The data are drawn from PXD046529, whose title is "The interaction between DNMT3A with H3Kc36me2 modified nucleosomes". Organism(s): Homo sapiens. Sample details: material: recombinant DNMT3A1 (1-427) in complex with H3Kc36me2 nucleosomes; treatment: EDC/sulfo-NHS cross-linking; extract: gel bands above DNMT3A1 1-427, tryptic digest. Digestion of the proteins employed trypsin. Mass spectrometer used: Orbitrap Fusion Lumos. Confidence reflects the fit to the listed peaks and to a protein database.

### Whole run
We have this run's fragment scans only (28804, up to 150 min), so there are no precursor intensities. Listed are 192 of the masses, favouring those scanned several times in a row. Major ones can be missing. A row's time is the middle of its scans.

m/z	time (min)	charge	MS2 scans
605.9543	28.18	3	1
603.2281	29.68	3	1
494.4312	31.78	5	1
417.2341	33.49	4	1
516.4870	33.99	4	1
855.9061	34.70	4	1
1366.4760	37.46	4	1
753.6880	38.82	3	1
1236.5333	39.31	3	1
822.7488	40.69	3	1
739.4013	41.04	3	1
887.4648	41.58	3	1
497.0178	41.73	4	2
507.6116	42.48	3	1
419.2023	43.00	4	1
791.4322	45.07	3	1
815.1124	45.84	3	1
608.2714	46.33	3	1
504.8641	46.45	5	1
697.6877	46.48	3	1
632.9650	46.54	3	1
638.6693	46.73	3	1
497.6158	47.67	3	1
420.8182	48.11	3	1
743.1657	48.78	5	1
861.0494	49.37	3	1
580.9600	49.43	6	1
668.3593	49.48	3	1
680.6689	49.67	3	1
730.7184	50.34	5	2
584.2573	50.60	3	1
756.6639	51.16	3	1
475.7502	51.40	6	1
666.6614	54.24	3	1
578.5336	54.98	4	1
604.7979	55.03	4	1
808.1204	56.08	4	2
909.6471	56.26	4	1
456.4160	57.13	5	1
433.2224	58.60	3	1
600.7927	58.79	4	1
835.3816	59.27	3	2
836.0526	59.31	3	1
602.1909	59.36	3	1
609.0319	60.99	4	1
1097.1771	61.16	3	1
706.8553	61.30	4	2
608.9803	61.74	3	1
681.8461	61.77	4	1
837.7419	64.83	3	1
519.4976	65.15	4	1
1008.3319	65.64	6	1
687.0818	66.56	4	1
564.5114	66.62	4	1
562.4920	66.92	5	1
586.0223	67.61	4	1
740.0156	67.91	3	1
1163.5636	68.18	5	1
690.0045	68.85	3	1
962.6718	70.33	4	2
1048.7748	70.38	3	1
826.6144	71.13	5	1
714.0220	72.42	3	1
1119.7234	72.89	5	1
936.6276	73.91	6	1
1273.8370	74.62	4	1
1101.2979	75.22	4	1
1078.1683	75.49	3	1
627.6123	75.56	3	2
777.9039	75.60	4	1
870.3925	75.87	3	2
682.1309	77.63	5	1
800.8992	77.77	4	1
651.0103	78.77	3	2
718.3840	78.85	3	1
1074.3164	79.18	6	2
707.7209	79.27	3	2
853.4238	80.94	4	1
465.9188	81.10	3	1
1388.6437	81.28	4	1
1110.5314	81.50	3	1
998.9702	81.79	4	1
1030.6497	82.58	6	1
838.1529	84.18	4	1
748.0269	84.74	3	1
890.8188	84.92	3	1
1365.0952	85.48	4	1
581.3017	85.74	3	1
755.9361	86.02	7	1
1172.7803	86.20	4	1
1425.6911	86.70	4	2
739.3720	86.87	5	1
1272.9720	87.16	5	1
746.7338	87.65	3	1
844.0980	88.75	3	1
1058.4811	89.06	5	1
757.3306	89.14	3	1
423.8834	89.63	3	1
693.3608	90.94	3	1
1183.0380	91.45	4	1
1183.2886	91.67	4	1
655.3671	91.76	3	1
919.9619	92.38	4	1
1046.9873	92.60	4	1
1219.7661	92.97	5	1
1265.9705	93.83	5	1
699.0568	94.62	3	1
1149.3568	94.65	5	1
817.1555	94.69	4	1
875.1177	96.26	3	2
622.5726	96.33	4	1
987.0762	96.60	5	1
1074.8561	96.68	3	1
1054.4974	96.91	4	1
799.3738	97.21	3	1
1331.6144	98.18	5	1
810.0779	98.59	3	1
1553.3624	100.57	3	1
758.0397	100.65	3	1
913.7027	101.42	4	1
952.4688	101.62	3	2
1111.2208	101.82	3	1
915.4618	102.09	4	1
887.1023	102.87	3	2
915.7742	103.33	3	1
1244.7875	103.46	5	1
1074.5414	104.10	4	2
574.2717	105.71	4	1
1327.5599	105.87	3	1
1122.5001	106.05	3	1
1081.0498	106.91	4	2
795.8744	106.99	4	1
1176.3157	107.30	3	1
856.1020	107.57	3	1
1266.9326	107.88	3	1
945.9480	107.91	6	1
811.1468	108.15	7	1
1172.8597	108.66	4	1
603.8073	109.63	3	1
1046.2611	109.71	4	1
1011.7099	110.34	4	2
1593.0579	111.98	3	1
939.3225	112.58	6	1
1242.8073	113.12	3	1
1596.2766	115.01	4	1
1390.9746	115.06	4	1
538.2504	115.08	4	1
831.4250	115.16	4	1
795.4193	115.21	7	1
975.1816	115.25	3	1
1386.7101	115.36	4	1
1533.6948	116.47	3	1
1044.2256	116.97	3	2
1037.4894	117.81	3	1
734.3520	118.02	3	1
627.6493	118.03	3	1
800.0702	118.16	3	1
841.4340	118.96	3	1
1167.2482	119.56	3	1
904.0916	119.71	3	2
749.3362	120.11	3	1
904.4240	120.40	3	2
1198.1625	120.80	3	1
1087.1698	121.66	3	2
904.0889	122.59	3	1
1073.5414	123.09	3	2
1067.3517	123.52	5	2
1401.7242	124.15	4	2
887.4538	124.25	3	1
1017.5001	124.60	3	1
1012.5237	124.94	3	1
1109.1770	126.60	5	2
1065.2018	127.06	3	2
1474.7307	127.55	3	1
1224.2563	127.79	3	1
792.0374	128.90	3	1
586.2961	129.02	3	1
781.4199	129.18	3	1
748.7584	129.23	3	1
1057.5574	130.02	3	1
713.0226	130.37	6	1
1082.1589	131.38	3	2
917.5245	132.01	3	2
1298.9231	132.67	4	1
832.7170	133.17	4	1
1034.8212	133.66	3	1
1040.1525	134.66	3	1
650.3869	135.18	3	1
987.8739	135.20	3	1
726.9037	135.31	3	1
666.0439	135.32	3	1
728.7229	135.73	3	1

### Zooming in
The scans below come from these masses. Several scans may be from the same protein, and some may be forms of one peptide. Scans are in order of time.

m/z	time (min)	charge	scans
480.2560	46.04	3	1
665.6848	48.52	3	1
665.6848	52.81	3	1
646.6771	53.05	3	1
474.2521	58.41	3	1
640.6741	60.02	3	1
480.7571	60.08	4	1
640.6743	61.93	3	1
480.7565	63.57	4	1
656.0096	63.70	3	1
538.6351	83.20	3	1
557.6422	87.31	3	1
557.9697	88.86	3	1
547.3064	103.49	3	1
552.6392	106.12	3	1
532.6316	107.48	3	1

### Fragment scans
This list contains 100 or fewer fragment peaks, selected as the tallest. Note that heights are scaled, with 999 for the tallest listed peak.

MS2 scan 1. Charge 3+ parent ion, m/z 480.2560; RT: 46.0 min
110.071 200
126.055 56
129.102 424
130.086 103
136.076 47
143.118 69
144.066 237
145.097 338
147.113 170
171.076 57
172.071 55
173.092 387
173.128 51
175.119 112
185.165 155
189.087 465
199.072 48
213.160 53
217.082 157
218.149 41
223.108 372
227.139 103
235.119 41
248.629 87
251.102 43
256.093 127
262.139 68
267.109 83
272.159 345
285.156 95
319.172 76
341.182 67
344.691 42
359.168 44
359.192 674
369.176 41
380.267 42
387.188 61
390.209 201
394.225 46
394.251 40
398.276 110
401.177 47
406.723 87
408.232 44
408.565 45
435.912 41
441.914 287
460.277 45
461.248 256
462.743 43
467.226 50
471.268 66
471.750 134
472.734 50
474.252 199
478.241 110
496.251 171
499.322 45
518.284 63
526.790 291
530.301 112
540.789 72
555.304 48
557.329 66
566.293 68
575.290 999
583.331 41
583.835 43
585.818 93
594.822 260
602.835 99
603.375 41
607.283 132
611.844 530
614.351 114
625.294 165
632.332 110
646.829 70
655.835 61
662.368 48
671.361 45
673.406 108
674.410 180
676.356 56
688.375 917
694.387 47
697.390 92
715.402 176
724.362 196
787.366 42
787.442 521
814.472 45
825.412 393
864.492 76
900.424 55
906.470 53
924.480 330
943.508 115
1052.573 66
Candidate peptides:
1. DTGIKVTVEHPDK, 99%
From: Maltose/maltodextrin-binding periplasmic protein (malE, P0AEX9, Escherichia coli)
Interpreted peaks:
imm. H	110.07
y1-H2O	129.10
y1-NH3	130.09
y1	147.11
a2	189.09
b2-H2O	199.07
b2	217.08
y4 2+	248.63
b3-H2O	256.09
y2	262.14
int. TGI	272.16
y3-H2O	341.18
y3	359.19
b4-H2O	369.18
b4	387.19
int. GIKV	398.28
y11 3+	408.23
y11 3+ isotope	408.57
y12 3+	441.91
y8 2+	462.74
int. TVEH	467.23
prec-H2O 3+	474.25
y4-H2O	478.24
y4	496.25
y9 2+	526.79
b10 2+	540.79
y10 2+	583.33
y10 2+ isotope	583.84
y11-H2O 2+	602.84
y5-H2O	607.28
y11 2+	611.84
b6	614.35
y5	625.29
b12 2+	646.83
y12 2+	662.37
b7-H2O	697.39
b7	715.40
y6	724.36
b8	814.47
y7	825.41
y8-H2O	906.47
y8	924.48
b9	943.51
y9	1052.57

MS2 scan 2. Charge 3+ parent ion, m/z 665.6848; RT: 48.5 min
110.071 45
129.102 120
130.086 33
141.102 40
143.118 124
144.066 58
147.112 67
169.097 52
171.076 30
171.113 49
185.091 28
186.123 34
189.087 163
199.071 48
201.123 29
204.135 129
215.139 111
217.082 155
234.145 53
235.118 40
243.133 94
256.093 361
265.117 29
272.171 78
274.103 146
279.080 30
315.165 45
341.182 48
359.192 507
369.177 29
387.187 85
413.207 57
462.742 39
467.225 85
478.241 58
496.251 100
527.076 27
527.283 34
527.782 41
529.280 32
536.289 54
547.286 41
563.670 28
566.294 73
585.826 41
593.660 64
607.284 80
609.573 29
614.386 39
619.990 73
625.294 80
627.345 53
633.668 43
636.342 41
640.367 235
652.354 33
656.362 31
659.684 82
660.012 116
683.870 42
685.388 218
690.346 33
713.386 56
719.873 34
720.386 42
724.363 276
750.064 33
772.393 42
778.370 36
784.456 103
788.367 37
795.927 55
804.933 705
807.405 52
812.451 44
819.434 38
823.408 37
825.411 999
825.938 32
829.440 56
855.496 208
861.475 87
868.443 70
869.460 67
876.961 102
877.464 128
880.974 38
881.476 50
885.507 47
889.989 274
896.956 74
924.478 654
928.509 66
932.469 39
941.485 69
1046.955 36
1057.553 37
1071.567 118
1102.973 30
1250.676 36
Candidate peptides:
1. DTGIKVTVEHPDKLEE[Carbamidomethyl]K, 20%
2. DTGIKVTVEHPDK[Carbamidomethyl]LEEK, 10%
3. another sequence or form, 70%
The fragments leave the site open.
From: Maltose/maltodextrin-binding periplasmic protein (malE, P0AEX9, Escherichia coli), if the peptide is right
Interpreted peaks for the leading candidate:
imm. H	110.07
y1-H2O	129.10
y1-NH3	130.09
y1	147.11
a2	189.09
b2-H2O	199.07
b2	217.08
b3-H2O	256.09
b3	274.10
y2-H2O	315.17
int. PDK	341.18
a4	359.19
b4-H2O	369.18
b4	387.19
int. TVEH	467.23
int. HPDK	478.24
y15 3+	593.66
y16 3+	627.35
prec-H2O 3+	659.68
prec-NH3 3+	660.01
y5-H2O	685.39
y13-H2O 2+	795.93
y13 2+	804.93
y14 2+	861.48
y15-H2O 2+	880.97
y15-NH3 2+	881.48
y15 2+	889.99

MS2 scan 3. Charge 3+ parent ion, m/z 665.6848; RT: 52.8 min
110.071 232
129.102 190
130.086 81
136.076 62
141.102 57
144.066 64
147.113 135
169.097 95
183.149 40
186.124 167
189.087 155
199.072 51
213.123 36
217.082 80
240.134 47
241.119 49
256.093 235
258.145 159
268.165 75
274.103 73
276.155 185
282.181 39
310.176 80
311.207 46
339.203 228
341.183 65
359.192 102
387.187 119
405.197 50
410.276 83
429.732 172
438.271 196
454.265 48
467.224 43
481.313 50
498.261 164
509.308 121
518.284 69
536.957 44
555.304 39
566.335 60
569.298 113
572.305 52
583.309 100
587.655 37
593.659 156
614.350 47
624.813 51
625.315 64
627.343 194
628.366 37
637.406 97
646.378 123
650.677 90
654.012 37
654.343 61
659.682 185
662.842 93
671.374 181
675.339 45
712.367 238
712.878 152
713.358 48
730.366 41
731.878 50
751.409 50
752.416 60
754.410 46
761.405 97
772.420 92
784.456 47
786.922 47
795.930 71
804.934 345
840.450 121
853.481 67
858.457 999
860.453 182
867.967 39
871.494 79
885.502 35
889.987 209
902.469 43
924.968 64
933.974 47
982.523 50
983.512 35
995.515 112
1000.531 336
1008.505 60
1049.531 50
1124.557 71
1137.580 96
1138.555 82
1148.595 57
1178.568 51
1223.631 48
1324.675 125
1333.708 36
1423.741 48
Against scan 1, this peptide measures about 556.29 Da heavier. The peaks in common include scan 1's b2, b4 and y1. Moved by the same mass, divided by the ion's charge: scan 1's b12 2+ to 924.97 (b16 2+ here), y9 2+ to 804.93 (y13 2+ here), y11 2+ to 889.99 (y15 2+ here), y11 3+ to 593.66 (y15 3+ here), y12 3+ to 627.34 (y16 3+ here).
Candidate peptides:
1. DTGIK[Carbamidomethyl]VTVEHPDKLEEK, 90%
From: Maltose/maltodextrin-binding periplasmic protein (malE, P0AEX9, Escherichia coli)
Interpreted peaks:
imm. H	110.07
y1-H2O	129.10
y1-NH3	130.09
y1	147.11
a2	189.09
b2-H2O	199.07
b2	217.08
b3-H2O	256.09
y2-H2O	258.15
b3	274.10
y2	276.16
int. PDK	341.18
a4	359.19
b4	387.19
y3	405.20
y7 2+	429.73
int. PDKL	454.27
int. TVEH	467.22
y8 2+	498.26
y4	518.28
b10 2+	569.30
b5	572.31
int. PDKLE	583.31
y15 3+	593.66
y16 3+	627.34
y5-H2O	628.37
y5	646.38
b6-NH3	654.34
prec-H2O 3+	659.68
y11 2+	662.84
b6	671.37
b12 2+	675.34
b7-H2O	754.41
y6	761.41
b7	772.42
b14-H2O 2+	786.92
b14 2+	795.93
y13 2+	804.93
y7-H2O	840.45
b8-H2O	853.48
y7	858.46
b15 2+	860.45
b8	871.49
y15 2+	889.99
b16 2+	924.97
b9-H2O	982.52
b9-NH3	983.51
y8	995.52
b9	1000.53
y9	1124.56
b10	1137.58
y10	1223.63
y11	1324.68
y12	1423.74

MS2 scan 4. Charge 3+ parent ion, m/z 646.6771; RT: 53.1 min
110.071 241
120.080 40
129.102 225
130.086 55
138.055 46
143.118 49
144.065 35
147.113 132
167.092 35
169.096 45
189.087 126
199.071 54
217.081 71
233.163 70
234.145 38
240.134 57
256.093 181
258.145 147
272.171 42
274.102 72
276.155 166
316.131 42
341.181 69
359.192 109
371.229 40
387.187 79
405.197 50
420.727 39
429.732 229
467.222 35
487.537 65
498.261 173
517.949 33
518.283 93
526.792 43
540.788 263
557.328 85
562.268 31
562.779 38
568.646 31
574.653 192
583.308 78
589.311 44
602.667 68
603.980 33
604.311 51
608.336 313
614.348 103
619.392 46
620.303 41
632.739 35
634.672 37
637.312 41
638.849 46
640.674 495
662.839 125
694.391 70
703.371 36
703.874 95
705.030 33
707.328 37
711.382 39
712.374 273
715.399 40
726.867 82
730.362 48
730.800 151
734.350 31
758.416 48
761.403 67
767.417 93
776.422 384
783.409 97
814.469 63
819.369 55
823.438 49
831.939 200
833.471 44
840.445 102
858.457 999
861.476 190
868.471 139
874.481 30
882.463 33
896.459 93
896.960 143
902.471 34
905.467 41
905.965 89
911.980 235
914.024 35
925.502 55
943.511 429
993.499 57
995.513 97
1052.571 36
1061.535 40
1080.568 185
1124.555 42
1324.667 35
Relative to scan 3, the neutral mass is about 57.02 Da lighter. Recurring here: scan 3's y6, y7, y7 2+, y8, y8 2+, y9, y11 and y11 2+. Shifted by that mass: that scan's b6 to 614.35, b7 to 715.40, b8 to 814.47, b9 to 943.51, b10 to 1080.57.
Candidate peptides:
1. DTGIKVTVEHPDKLEEK, 99%
From: Maltose/maltodextrin-binding periplasmic protein (malE, P0AEX9, Escherichia coli)
Interpreted peaks:
imm. H	110.07
y1-H2O	129.10
y1-NH3	130.09
y1	147.11
a2	189.09
b2-H2O	199.07
b2	217.08
b3-H2O	256.09
b5 2+	258.15
b3	274.10
y2	276.16
int. PDK	341.18
a4	359.19
int. KLE	371.23
b4	387.19
y3	405.20
y7-H2O 2+	420.73
y7 2+	429.73
int. TVEH	467.22
y8 2+	498.26
y4	518.28
b10 2+	540.79
y9 2+	562.78
y15 3+	574.65
int. PDKLE	583.31
b11 2+	589.31
y16 3+	608.34
b6	614.35
prec-H2O 3+	640.67
y11 2+	662.84
y12-H2O 2+	703.37
y12 2+	712.37
b7	715.40
b14-H2O 2+	758.42
y6	761.40
b14 2+	767.42
y13 2+	776.42
b8	814.47
b15 2+	831.94
y7-H2O	840.45
y7	858.46
y15 2+	861.48
b16 2+	896.46
b16 2+ isotope	896.96
b9-H2O	925.50
b9	943.51
y8	995.51
a10	1052.57
b10	1080.57
y9	1124.56
y11	1324.67

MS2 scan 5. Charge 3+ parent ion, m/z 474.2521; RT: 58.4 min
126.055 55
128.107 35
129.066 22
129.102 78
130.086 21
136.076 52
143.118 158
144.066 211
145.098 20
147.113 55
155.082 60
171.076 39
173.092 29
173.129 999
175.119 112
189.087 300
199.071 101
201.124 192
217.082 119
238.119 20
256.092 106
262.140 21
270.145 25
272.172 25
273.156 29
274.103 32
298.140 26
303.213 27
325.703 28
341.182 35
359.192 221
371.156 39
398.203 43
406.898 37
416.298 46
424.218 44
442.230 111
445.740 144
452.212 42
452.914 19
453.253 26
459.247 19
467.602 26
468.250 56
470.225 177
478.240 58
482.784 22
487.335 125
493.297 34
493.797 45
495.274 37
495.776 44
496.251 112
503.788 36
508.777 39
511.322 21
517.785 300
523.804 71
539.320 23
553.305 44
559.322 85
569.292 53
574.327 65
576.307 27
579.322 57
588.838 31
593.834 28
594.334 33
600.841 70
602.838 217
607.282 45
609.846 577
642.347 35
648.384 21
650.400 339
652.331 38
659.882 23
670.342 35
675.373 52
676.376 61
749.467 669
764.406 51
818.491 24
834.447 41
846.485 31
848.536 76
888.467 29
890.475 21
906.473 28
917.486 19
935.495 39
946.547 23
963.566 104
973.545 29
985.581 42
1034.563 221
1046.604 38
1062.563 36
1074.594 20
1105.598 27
Compared with scan 1, this peptide measures about 18.01 Da lighter. Recurring here: scan 1's b2, y1, y2, y3 and y4. Moved by the same mass, divided by the ion's charge: that scan's y5 to 607.28, y8 to 906.47, y9 to 1034.56, y9 2+ to 517.79, y10 2+ to 574.33.
Candidate peptides:
1. DTGIKVTVE[Dehydrated]HPDK, 70%
2. DTGIKVT[Dehydrated]VEHPDK, 20%
3. another sequence or form, 10%
The fragments leave the site open.
From: Maltose/maltodextrin-binding periplasmic protein (malE, P0AEX9, Escherichia coli)
Interpreted peaks for the leading candidate:
y1-H2O	129.10
y1-NH3	130.09
y1	147.11
a2	189.09
b2-H2O	199.07
b2	217.08
b3-H2O	256.09
y2	262.14
b3	274.10
y3-H2O	341.18
y3	359.19
prec-H2O 3+	468.25
y4-H2O	478.24
y4	496.25
y9-H2O 2+	508.78
y9 2+	517.79
y10 2+	574.33
y11-H2O 2+	593.83
y11-H2O 2+ isotope	594.33
y11 2+	602.84
y5	607.28
y8	906.47
y9	1034.56
b10	1062.56

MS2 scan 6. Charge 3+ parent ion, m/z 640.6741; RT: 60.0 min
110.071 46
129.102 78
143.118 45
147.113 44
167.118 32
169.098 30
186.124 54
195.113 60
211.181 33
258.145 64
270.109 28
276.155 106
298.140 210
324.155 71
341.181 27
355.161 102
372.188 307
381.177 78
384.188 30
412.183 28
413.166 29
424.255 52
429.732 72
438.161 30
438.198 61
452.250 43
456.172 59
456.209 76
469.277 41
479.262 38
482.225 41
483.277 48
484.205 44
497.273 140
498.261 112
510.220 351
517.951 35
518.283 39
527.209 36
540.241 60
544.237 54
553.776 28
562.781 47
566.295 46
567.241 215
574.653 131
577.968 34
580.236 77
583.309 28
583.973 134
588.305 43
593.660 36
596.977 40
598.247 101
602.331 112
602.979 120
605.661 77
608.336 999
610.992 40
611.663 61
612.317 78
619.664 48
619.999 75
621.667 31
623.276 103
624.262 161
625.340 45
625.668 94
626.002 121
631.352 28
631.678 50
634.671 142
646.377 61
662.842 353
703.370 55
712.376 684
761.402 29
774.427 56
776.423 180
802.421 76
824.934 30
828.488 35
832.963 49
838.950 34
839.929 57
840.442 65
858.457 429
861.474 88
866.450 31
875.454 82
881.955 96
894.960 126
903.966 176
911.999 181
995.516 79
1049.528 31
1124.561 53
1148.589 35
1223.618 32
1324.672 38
Relative to scan 4, this peptide measures about 18.01 Da lighter. Shared peaks include that scan's y9 2+, y11, y11 2+, y12 2+, y13 2+, y15 2+, y15 3+ and y16 3+.
Candidate peptides:
1. D[Dehydrated]TGIKVTVEHPDKLEEK, 85%
2. DT[Dehydrated]GIKVTVEHPDKLEEK, 5%
The fragments leave the site open.
From: Maltose/maltodextrin-binding periplasmic protein (malE, P0AEX9, Escherichia coli)
Interpreted peaks for the leading candidate:
imm. H	110.07
y1-H2O	129.10
y1	147.11
y2-H2O	258.15
y2	276.16
int. PDK	341.18
y7 2+	429.73
a5	469.28
b5-H2O	479.26
b5	497.27
y8 2+	498.26
y4	518.28
y9-H2O 2+	553.78
y9 2+	562.78
y15 3+	574.65
int. PDKLE	583.31
y16 3+	608.34
y10 2+	612.32
prec-H2O 3+	634.67
y5	646.38
y11 2+	662.84
y12-H2O 2+	703.37
y12 2+	712.38
y6	761.40
y13 2+	776.42
y14 2+	832.96
y7-H2O	840.44
y7	858.46
y15 2+	861.47
y16 2+	912.00
y8	995.52
y9	1124.56
y10	1223.62
y11	1324.67

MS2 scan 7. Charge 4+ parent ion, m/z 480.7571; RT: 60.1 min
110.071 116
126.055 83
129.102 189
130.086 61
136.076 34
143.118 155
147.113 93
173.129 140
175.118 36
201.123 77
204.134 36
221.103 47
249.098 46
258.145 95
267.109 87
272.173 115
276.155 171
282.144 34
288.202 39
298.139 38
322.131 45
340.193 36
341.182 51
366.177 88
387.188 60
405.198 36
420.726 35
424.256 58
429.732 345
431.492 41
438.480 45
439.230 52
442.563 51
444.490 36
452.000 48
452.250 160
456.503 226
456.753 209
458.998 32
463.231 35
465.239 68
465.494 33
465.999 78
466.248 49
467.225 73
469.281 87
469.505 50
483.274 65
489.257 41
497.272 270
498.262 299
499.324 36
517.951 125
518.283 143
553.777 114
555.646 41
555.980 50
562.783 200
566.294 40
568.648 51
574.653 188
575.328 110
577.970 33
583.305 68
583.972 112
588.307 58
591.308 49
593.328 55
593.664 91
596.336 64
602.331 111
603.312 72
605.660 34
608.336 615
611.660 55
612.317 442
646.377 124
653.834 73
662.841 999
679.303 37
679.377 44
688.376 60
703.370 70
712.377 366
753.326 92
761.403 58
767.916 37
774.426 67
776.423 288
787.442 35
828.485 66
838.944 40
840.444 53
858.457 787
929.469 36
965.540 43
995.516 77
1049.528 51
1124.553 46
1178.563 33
Candidate peptides:
1. D[Dehydrated]TGIKVTVEHPDKLEEK, 50%
2. DT[Dehydrated]GIKVTVEHPDKLEEK, 40%
3. another sequence or form, 10%
The fragments leave the site open.
From: Maltose/maltodextrin-binding periplasmic protein (malE, P0AEX9, Escherichia coli)
Interpreted peaks for the leading candidate:
imm. H	110.07
y1-H2O	129.10
y1-NH3	130.09
y1	147.11
int. VT-CO	173.13
int. VT	201.12
int. EH-H2O	249.10
y2-H2O	258.15
int. EH	267.11
y2	276.16
b7-H2O 2+	340.19
int. PDK	341.18
int. VEH	366.18
y3-H2O	387.19
y3	405.20
y7-H2O 2+	420.73
y7 2+	429.73
y16 4+	456.50
y16 4+ isotope	456.75
int. VEHP	463.23
int. TVEH	467.23
y8-H2O 2+	489.26
b5	497.27
y8 2+	498.26
y13 3+	517.95
y4	518.28
y9-H2O 2+	553.78
y14 3+	555.65
y14 3+ isotope	555.98
y9 2+	562.78
y15 3+	574.65
int. PDKLE	583.31
b6	596.34
y10-H2O 2+	603.31
y16 3+	608.34
y10 2+	612.32
y5	646.38
y11-H2O 2+	653.83
y11 2+	662.84
b7-H2O	679.38
y12-H2O 2+	703.37
y12 2+	712.38
y6	761.40
y13-NH3 2+	767.92
y13 2+	776.42
y7-H2O	840.44
y7	858.46
y8	995.52
y9	1124.55

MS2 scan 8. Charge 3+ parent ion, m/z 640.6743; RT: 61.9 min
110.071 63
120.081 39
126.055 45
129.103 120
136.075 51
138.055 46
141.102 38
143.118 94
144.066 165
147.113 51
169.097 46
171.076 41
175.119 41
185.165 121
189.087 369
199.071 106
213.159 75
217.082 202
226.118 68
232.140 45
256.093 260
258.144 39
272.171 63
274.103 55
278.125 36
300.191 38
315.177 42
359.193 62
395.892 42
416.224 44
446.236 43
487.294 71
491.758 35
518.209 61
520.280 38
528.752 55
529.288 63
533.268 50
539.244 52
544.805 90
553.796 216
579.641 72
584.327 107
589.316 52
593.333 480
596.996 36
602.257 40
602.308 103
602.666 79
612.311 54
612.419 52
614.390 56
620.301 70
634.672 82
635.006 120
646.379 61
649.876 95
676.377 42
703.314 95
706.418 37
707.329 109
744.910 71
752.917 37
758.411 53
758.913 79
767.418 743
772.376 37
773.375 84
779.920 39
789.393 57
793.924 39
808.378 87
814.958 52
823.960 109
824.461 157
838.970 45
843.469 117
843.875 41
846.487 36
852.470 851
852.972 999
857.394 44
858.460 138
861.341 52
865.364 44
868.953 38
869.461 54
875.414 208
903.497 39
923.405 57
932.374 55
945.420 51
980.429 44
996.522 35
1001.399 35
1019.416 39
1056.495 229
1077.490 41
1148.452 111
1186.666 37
Candidate peptides:
1. DTGIKVT[Dehydrated]VEHPDKLEEK, 45%
2. DTGIKVTVE[Dehydrated]HPDKLEEK, 15%
3. another sequence or form, 40%
The fragments leave the site open.
From: Maltose/maltodextrin-binding periplasmic protein (malE, P0AEX9, Escherichia coli), if the peptide is right
Interpreted peaks for the leading candidate:
imm. H	110.07
y1-H2O	129.10
y1	147.11
a2	189.09
b2-H2O	199.07
b2	217.08
b3-H2O	256.09
b5 2+	258.14
b3	274.10
y5-NH3 2+	315.18
y10 2+	612.31
prec-H2O 3+	634.67
prec-NH3 3+	635.01
y5	646.38
b14 2+	758.41
y13-NH3 2+	758.91
y13 2+	767.42
y14-H2O 2+	814.96
y14 2+	823.96
y14 2+ isotope	824.46
y15-H2O 2+	843.47
y15 2+	852.47
y15 2+ isotope	852.97
y7	858.46

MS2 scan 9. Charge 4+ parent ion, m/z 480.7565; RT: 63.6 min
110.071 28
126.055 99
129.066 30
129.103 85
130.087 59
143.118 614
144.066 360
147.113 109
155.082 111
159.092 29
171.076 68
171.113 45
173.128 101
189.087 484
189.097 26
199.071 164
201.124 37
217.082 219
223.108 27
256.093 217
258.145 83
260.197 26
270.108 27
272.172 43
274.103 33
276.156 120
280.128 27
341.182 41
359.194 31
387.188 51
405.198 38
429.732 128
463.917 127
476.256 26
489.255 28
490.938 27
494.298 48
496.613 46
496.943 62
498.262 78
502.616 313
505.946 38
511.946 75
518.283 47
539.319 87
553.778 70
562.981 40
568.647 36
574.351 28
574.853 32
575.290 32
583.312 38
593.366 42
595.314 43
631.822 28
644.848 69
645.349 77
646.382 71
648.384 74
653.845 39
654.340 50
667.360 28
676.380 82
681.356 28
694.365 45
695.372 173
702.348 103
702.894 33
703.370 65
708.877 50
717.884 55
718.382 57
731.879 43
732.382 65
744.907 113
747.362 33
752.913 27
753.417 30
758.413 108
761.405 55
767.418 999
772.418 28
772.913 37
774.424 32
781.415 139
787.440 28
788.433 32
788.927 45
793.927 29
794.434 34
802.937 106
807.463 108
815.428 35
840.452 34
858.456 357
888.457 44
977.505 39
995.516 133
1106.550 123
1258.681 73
The same neutral mass as scan 6, in a different charge state, but 4 min later. A modification may sit on another residue here, which would move the fragments between the two sites. Recurring here: scan 6's y2, y4, y5, y6, y7, y7 2+, y8 and y8 2+.
Candidate peptides:
1. DTGIKVTVE[Dehydrated]HPDKLEEK, 85%
2. DTGIKVT[Dehydrated]VEHPDKLEEK, 5%
The fragments leave the site open.
From: Maltose/maltodextrin-binding periplasmic protein (malE, P0AEX9, Escherichia coli)
Interpreted peaks for the leading candidate:
imm. H	110.07
y1-H2O	129.10
y1-NH3	130.09
int. GI-CO	143.12
y1	147.11
int. GI	171.11
int. VT-CO	173.13
a2	189.09
b2-H2O	199.07
int. VT	201.12
b2	217.08
b3-H2O	256.09
b5 2+	258.15
b3	274.10
y2	276.16
int. PDK	341.18
a4	359.19
b4	387.19
y3	405.20
y7 2+	429.73
prec-H2O 4+	476.26
y8-H2O 2+	489.26
y8 2+	498.26
b14 3+	505.95
y13 3+	511.95
y4	518.28
y9 2+	553.78
y15 3+	568.65
int. PDKLE	583.31
y5	646.38
y12-H2O 2+	694.37
y12 2+	703.37
b14 2+	758.41
y6	761.41
y13 2+	767.42
y7-H2O	840.45
y7	858.46
y8-H2O	977.51
y8	995.52
y9	1106.55

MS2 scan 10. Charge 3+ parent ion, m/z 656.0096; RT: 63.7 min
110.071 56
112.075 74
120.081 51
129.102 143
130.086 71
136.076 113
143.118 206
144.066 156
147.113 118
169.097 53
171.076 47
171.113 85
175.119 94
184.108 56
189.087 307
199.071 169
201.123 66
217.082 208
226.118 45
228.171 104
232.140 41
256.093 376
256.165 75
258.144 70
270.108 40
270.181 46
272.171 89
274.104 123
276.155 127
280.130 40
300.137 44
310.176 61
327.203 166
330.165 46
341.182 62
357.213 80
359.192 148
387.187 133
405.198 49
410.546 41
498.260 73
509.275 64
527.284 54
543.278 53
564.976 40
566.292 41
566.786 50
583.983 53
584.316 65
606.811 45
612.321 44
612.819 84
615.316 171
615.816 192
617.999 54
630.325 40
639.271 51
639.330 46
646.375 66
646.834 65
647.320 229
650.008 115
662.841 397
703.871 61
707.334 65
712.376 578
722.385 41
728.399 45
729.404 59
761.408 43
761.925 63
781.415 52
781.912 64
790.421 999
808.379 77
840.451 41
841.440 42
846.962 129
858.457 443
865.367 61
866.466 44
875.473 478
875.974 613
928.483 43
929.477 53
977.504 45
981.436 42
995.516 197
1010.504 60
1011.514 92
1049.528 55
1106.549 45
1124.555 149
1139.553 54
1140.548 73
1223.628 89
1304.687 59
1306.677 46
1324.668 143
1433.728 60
Relative to scan 4, this peptide measures about 28.00 Da heavier. Shared peaks include that scan's y6, y7, y8, y8 2+, y9, y11, y11 2+ and y12 2+. Shifted by that mass, divided by the ion's charge: that scan's b14 2+ to 781.42, y13 2+ to 790.42, y15 2+ to 875.47, y15 3+ to 583.98.
Candidate peptides:
1. DTGIK[Formyl]VTVEHPDKLEEK, 90%
From: Maltose/maltodextrin-binding periplasmic protein (malE, P0AEX9, Escherichia coli)
Interpreted peaks:
imm. H	110.07
y1-H2O	129.10
y1-NH3	130.09
int. GI-CO	143.12
y1	147.11
int. GI	171.11
a2	189.09
b2-H2O	199.07
int. VT	201.12
b2	217.08
int. K[Formyl]V-CO	228.17
b3-H2O	256.09
int. K[Formyl]V	256.17
y2-H2O	258.14
int. IK[Formyl]	270.18
b3	274.10
y2	276.16
int. GIK[Formyl]	327.20
int. TVE	330.17
int. PDK	341.18
int. K[Formyl]VT	357.21
a4	359.19
b4	387.19
y3	405.20
y8 2+	498.26
b5	543.28
y14 3+	564.98
y15 3+	583.98
y15 3+ isotope	584.32
y10 2+	612.32
y5	646.38
prec-H2O 3+	650.01
y11 2+	662.84
y12 2+	712.38
y6	761.41
b14 2+	781.42
y13-NH3 2+	781.91
y13 2+	790.42
y7-H2O	840.45
y14 2+	846.96
y7	858.46
y15-H2O 2+	866.47
y15 2+	875.47
y15 2+ isotope	875.97
y8-H2O	977.50
y8	995.52
y9-H2O	1106.55
y9	1124.56
y10	1223.63
y11	1324.67

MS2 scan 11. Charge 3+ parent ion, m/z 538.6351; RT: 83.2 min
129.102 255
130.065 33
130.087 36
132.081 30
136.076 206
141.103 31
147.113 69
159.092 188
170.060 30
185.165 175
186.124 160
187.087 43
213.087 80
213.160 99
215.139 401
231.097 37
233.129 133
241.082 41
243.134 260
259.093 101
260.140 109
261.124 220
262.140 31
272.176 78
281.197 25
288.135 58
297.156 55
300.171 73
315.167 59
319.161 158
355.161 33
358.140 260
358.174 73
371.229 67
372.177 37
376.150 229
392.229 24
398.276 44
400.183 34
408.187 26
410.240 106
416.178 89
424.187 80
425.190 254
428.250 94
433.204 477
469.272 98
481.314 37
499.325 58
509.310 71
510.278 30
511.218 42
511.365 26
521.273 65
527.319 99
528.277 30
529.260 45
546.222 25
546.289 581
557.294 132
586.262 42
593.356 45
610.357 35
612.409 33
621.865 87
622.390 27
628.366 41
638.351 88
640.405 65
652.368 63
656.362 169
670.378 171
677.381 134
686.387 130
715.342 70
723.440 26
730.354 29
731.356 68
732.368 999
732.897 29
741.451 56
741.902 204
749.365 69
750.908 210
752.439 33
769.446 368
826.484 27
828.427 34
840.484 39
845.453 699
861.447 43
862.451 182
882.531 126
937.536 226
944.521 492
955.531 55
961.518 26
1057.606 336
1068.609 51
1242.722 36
Candidate peptides:
1. IEEGKLVIWINGDK, 99%
From: Maltose/maltodextrin-binding periplasmic protein (malE, P0AEX9, Escherichia coli)
Interpreted peaks:
y1-H2O	129.10
y1-NH3	130.09
y1	147.11
imm. W	159.09
int. LV-CO	185.17
int. GK	186.12
int. LV	213.16
a2	215.14
int. EE-CO	231.10
int. EE-H2O	241.08
b2	243.13
int. EE	259.09
y2	262.14
int. IW-CO	272.18
int. EGK-H2O	297.16
int. IW	300.17
int. EGK	315.17
y3	319.16
y6-NH3 2+	358.17
b3	372.18
int. GKLV	398.28
int. INGD	400.18
y4-NH3	416.18
int. EGKL	428.25
y4	433.20
y5-H2O	528.28
y5-NH3	529.26
y5	546.29
b5	557.29
y10 2+	593.36
y11 2+	621.87
b6-H2O	652.37
b6	670.38
y12-H2O 2+	677.38
y12 2+	686.39
y6-NH3	715.34
y6	732.37
a7	741.45
y13-H2O 2+	741.90
y13 2+	750.91
b7	769.45
y7-NH3	828.43
y7	845.45
b8	882.53
y8	944.52
y9	1057.61
b9	1068.61
y11	1242.72

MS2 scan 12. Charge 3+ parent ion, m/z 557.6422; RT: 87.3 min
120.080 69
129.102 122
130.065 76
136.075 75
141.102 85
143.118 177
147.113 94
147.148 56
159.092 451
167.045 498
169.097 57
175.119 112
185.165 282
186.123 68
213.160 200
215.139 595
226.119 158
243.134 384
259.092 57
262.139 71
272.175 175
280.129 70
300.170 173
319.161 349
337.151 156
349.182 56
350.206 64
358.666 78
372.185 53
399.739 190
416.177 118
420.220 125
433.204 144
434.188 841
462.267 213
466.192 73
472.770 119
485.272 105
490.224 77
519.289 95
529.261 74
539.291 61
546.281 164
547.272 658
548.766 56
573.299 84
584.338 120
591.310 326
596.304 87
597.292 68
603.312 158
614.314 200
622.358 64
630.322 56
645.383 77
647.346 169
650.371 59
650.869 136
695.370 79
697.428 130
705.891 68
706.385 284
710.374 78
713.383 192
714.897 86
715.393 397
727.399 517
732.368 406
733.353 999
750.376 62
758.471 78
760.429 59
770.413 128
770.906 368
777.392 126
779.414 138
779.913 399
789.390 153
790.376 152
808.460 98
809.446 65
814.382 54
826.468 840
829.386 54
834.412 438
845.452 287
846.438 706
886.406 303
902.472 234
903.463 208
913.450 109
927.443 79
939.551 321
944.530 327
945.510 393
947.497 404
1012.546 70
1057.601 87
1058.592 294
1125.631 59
Relative to scan 11, this peptide measures about 57.02 Da heavier. The peaks in common include scan 11's b2, y1, y2, y3, y4, y6, y7 and y9. Shifted by that mass: that scan's b5 to 614.31, b6 to 727.40, b7 to 826.47, b8 to 939.55, b9 to 1125.63.
Candidate peptides:
1. IEEGK[Carbamidomethyl]LVIWINGDK, 65%
2. IEE[Carbamidomethyl]GKLVIWINGDK, 5%
3. another sequence or form, 30%
The fragments leave the site open.
From: Maltose/maltodextrin-binding periplasmic protein (malE, P0AEX9, Escherichia coli), if the peptide is right
Interpreted peaks for the leading candidate:
y1-H2O	129.10
y1	147.11
imm. W	159.09
a2	215.14
b2	243.13
y2	262.14
y3	319.16
int. EGK[Carbamidomethyl]	372.19
y4-NH3	416.18
y4	433.20
int. EGK[Carbamidomethyl]L	485.27
y5-NH3	529.26
b5-H2O	596.30
b5-NH3	597.29
b5	614.31
y11 2+	650.37
y12-H2O 2+	705.89
y12-NH3 2+	706.39
b6-NH3	710.37
y12 2+	714.90
b6	727.40
y6	732.37
y13-H2O 2+	770.41
y13-NH3 2+	770.91
y13 2+	779.41
b7-H2O	808.46
b7-NH3	809.45
b7	826.47
y7	845.45
b8	939.55
y9	1057.60
b9	1125.63

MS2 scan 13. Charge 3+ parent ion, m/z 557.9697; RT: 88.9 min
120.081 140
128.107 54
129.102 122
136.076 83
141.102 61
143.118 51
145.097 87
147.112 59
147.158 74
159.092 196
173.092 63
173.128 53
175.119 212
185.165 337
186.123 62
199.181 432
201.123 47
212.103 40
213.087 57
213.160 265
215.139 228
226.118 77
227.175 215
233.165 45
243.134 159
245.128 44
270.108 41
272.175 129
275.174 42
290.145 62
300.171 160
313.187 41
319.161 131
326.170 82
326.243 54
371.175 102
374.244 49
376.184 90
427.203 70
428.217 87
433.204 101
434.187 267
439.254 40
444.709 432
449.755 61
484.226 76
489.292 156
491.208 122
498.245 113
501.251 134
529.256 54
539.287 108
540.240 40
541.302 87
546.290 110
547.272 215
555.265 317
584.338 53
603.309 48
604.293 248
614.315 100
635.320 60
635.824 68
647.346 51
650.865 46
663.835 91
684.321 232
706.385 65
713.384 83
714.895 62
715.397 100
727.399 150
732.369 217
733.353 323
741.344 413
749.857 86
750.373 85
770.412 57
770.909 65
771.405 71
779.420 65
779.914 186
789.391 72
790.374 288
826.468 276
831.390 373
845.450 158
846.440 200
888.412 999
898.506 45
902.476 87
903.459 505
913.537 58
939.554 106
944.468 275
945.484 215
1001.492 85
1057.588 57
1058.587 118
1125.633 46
Candidate peptides:
1. IEEGK[Carboxymethyl]LVIWINGDK, 35%
2. another sequence or form, 65%
From: Maltose/maltodextrin-binding periplasmic protein (malE, P0AEX9, Escherichia coli), if the peptide is right
Interpreted peaks:
y1-H2O	129.10
y1	147.11
imm. W	159.09
a2	215.14
b2	243.13
y3	319.16
y4	433.20
y5-NH3	529.26
y5	546.29
y11 2+	650.87
y12-H2O 2+	706.39
y6	732.37
y13-H2O 2+	770.91
y13-H2O 2+ isotope	771.41
y13 2+	779.91
y7	845.45

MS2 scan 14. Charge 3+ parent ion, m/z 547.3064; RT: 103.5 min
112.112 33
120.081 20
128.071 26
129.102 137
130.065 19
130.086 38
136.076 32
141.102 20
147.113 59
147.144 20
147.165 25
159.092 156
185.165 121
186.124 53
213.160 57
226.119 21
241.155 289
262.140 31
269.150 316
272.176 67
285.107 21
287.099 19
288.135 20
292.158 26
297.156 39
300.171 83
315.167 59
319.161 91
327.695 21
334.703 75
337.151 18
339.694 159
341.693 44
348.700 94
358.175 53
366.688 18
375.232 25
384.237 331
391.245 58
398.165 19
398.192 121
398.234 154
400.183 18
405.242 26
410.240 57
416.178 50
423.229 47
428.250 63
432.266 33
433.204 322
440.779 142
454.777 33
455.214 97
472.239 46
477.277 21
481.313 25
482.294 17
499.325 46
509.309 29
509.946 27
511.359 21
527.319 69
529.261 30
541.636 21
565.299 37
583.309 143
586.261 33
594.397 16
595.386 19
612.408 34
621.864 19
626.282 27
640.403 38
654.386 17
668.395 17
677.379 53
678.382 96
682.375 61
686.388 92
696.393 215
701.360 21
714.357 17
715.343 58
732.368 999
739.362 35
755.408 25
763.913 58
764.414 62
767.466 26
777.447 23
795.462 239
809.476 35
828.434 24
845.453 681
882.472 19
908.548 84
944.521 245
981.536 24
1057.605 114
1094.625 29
Compared with scan 11, this peptide measures about 26.01 Da heavier. The peaks in common include that scan's y3, y4, y6, y7, y8, y9, y11 2+ and y12 2+. Shifted by that mass: scan 11's b2 to 269.15, b3 to 398.19, b5 to 583.31, b6 to 696.39, b7 to 795.46.
Candidate peptides:
1. [Delta:H(2)C(2)]-IEEGKLVIWINGDK, 70%
2. another sequence or form, 30%
From: Maltose/maltodextrin-binding periplasmic protein (malE, P0AEX9, Escherichia coli), if the peptide is right
Interpreted peaks:
a1	112.11
y1-H2O	129.10
y1-NH3	130.09
y1	147.11
imm. W	159.09
int. LV-CO	185.17
int. GK	186.12
int. LV	213.16
a2	241.16
y2	262.14
b2	269.15
int. IW-CO	272.18
int. NGD	287.10
b5 2+	292.16
int. EGK-H2O	297.16
int. IW	300.17
int. EGK	315.17
y3	319.16
b6-H2O 2+	339.69
b6 2+	348.70
y6-NH3 2+	358.18
y6 2+	366.69
b3	398.19
b7 2+	398.23
int. INGD	400.18
y4-NH3	416.18
y7 2+	423.23
int. EGKL	428.25
y4	433.20
b8 2+	454.78
b4	455.21
y5-NH3	529.26
prec-NH3 3+	541.64
b5-H2O	565.30
b5	583.31
y11 2+	621.86
a6	668.40
y12-H2O 2+	677.38
b6-H2O	678.38
y12 2+	686.39
b6	696.39
y6-H2O	714.36
y6-NH3	715.34
y6	732.37
a7	767.47
b7-H2O	777.45
b7	795.46
y7-NH3	828.43
y7	845.45
b8	908.55
y8	944.52
y9	1057.61
b9	1094.63

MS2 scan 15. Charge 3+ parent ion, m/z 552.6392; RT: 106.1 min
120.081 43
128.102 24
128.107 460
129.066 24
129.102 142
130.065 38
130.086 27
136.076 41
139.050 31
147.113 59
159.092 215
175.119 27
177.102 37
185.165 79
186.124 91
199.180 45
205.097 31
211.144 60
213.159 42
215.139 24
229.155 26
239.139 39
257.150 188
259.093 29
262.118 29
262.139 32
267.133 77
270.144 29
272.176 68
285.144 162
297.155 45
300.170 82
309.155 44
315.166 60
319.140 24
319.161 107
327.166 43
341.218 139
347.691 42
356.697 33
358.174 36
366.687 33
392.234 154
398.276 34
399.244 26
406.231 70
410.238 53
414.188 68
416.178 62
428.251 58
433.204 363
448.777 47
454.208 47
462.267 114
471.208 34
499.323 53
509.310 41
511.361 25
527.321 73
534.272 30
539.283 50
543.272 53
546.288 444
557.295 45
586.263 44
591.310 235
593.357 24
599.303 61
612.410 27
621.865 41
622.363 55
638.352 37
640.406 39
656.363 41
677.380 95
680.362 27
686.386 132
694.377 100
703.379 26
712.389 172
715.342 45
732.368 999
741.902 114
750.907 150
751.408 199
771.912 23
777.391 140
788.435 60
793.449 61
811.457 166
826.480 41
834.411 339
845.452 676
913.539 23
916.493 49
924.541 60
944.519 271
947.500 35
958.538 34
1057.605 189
Against scan 11, the neutral mass is about 42.01 Da heavier. The peaks in common include scan 11's y6, y7, y8, y9, y10 2+, y11 2+, y12 2+ and y13 2+. Shifted by that mass: scan 11's b2 to 285.14, b3 to 414.19, b5 to 599.30, b6 to 712.39, b7 to 811.46.
Candidate peptides:
1. [Acetyl]-IEEGKLVIWINGDK, 75%
2. another sequence or form, 25%
From: Maltose/maltodextrin-binding periplasmic protein (malE, P0AEX9, Escherichia coli), if the peptide is right
Interpreted peaks:
a1	128.11
y1-H2O	129.10
y1-NH3	130.09
y1	147.11
imm. W	159.09
int. LV-CO	185.17
int. GK	186.12
int. LV	213.16
a2	257.15
int. EE	259.09
y2	262.14
b2-H2O	267.13
int. IW-CO	272.18
b2	285.14
int. EGK-H2O	297.16
int. IW	300.17
int. EGK	315.17
y3	319.16
b6-H2O 2+	347.69
b6 2+	356.70
y6-NH3 2+	358.17
y6 2+	366.69
int. GKLV	398.28
b7 2+	406.23
b3	414.19
y4-NH3	416.18
int. EGKL	428.25
y4	433.20
b4	471.21
y5	546.29
y10 2+	593.36
b5	599.30
y11 2+	621.87
y11 2+ isotope	622.36
y12-H2O 2+	677.38
y12 2+	686.39
b6-H2O	694.38
b6	712.39
y6-NH3	715.34
y6	732.37
y13-H2O 2+	741.90
y13 2+	750.91
y13 2+ isotope	751.41
b7-H2O	793.45
b7	811.46
y7	845.45
b8	924.54
y8	944.52
y9	1057.61

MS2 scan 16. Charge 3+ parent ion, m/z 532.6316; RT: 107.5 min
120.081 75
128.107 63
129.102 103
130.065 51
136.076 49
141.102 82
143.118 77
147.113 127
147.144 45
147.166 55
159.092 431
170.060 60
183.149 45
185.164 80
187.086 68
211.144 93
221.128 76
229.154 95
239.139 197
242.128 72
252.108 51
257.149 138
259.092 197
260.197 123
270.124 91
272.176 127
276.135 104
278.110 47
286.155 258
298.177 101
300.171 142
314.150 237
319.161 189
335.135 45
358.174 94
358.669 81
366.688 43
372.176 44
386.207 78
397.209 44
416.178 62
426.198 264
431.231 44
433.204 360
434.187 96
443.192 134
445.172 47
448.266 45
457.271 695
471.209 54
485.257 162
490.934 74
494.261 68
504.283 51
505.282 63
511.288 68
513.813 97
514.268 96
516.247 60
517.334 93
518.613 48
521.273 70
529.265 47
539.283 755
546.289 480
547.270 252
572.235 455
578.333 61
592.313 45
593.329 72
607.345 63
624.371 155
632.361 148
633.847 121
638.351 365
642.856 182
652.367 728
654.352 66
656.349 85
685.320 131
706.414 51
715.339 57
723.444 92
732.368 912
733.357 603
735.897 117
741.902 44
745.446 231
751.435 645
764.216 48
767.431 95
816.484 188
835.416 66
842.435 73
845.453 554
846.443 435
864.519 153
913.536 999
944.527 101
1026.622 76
Candidate peptides:
1. IEE[Dehydrated]GKLVIWINGDK, 35%
2. IE[Dehydrated]EGKLVIWINGDK, 30%
3. another sequence or form, 35%
The fragments leave the site open.
From: Maltose/maltodextrin-binding periplasmic protein (malE, P0AEX9, Escherichia coli), if the peptide is right
Interpreted peaks for the leading candidate:
y1-H2O	129.10
y1	147.11
imm. W	159.09
y3	319.16
y6-NH3 2+	358.17
y6 2+	366.69
y4-NH3	416.18
int. EE[Dehydrated]GK	426.20
y4	433.20
a5	511.29
b5-H2O	521.27
y5-NH3	529.27
b5	539.28
y5	546.29
a6	624.37
b6	652.37
y6-NH3	715.34
a7	723.44
y6	732.37
y13 2+	741.90
b7	751.44
y7	845.45
b8	864.52
y8	944.53

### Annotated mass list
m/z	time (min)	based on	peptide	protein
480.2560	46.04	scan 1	DTGIKVTVEHPDK	malE
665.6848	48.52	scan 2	DTGIKVTVEHPDKLEE[Carbamidomethyl]K (only a guess)	malE, if the peptide is right
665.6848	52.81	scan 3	DTGIK[Carbamidomethyl]VTVEHPDKLEEK	malE
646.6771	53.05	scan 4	DTGIKVTVEHPDKLEEK	malE
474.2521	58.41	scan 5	DTGIKVTVE[Dehydrated]HPDK (site uncertain)	malE
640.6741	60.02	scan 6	D[Dehydrated]TGIKVTVEHPDKLEEK (site uncertain)	malE
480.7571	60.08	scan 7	D[Dehydrated]TGIKVTVEHPDKLEEK (site uncertain)	malE
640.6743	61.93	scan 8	DTGIKVT[Dehydrated]VEHPDKLEEK (only a guess)	malE, if the peptide is right
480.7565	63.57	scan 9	DTGIKVTVE[Dehydrated]HPDKLEEK (site uncertain)	malE
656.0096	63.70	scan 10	DTGIK[Formyl]VTVEHPDKLEEK	malE
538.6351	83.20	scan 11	IEEGKLVIWINGDK	malE
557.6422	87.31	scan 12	IEEGK[Carbamidomethyl]LVIWINGDK (uncertain)	malE, if the peptide is right
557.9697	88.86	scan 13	IEEGK[Carboxymethyl]LVIWINGDK (only a guess)	malE, if the peptide is right
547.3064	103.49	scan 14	[Delta:H(2)C(2)]-IEEGKLVIWINGDK (uncertain)	malE, if the peptide is right
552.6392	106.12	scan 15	[Acetyl]-IEEGKLVIWINGDK (uncertain)	malE, if the peptide is right
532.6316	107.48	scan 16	IEE[Dehydrated]GKLVIWINGDK (only a guess)	malE, if the peptide is right

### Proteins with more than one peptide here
- Scans 1, 3, 4, 5, 6, 7, 9, 10 and 11: 3 peptides of Maltose/maltodextrin-binding periplasmic protein (malE, P0AEX9, Escherichia coli). These scans cover residues 28-41 and 56-72 of its 396 residues. Scans 2, 8, 12, 13, 14, 15 and 16 may belong here too.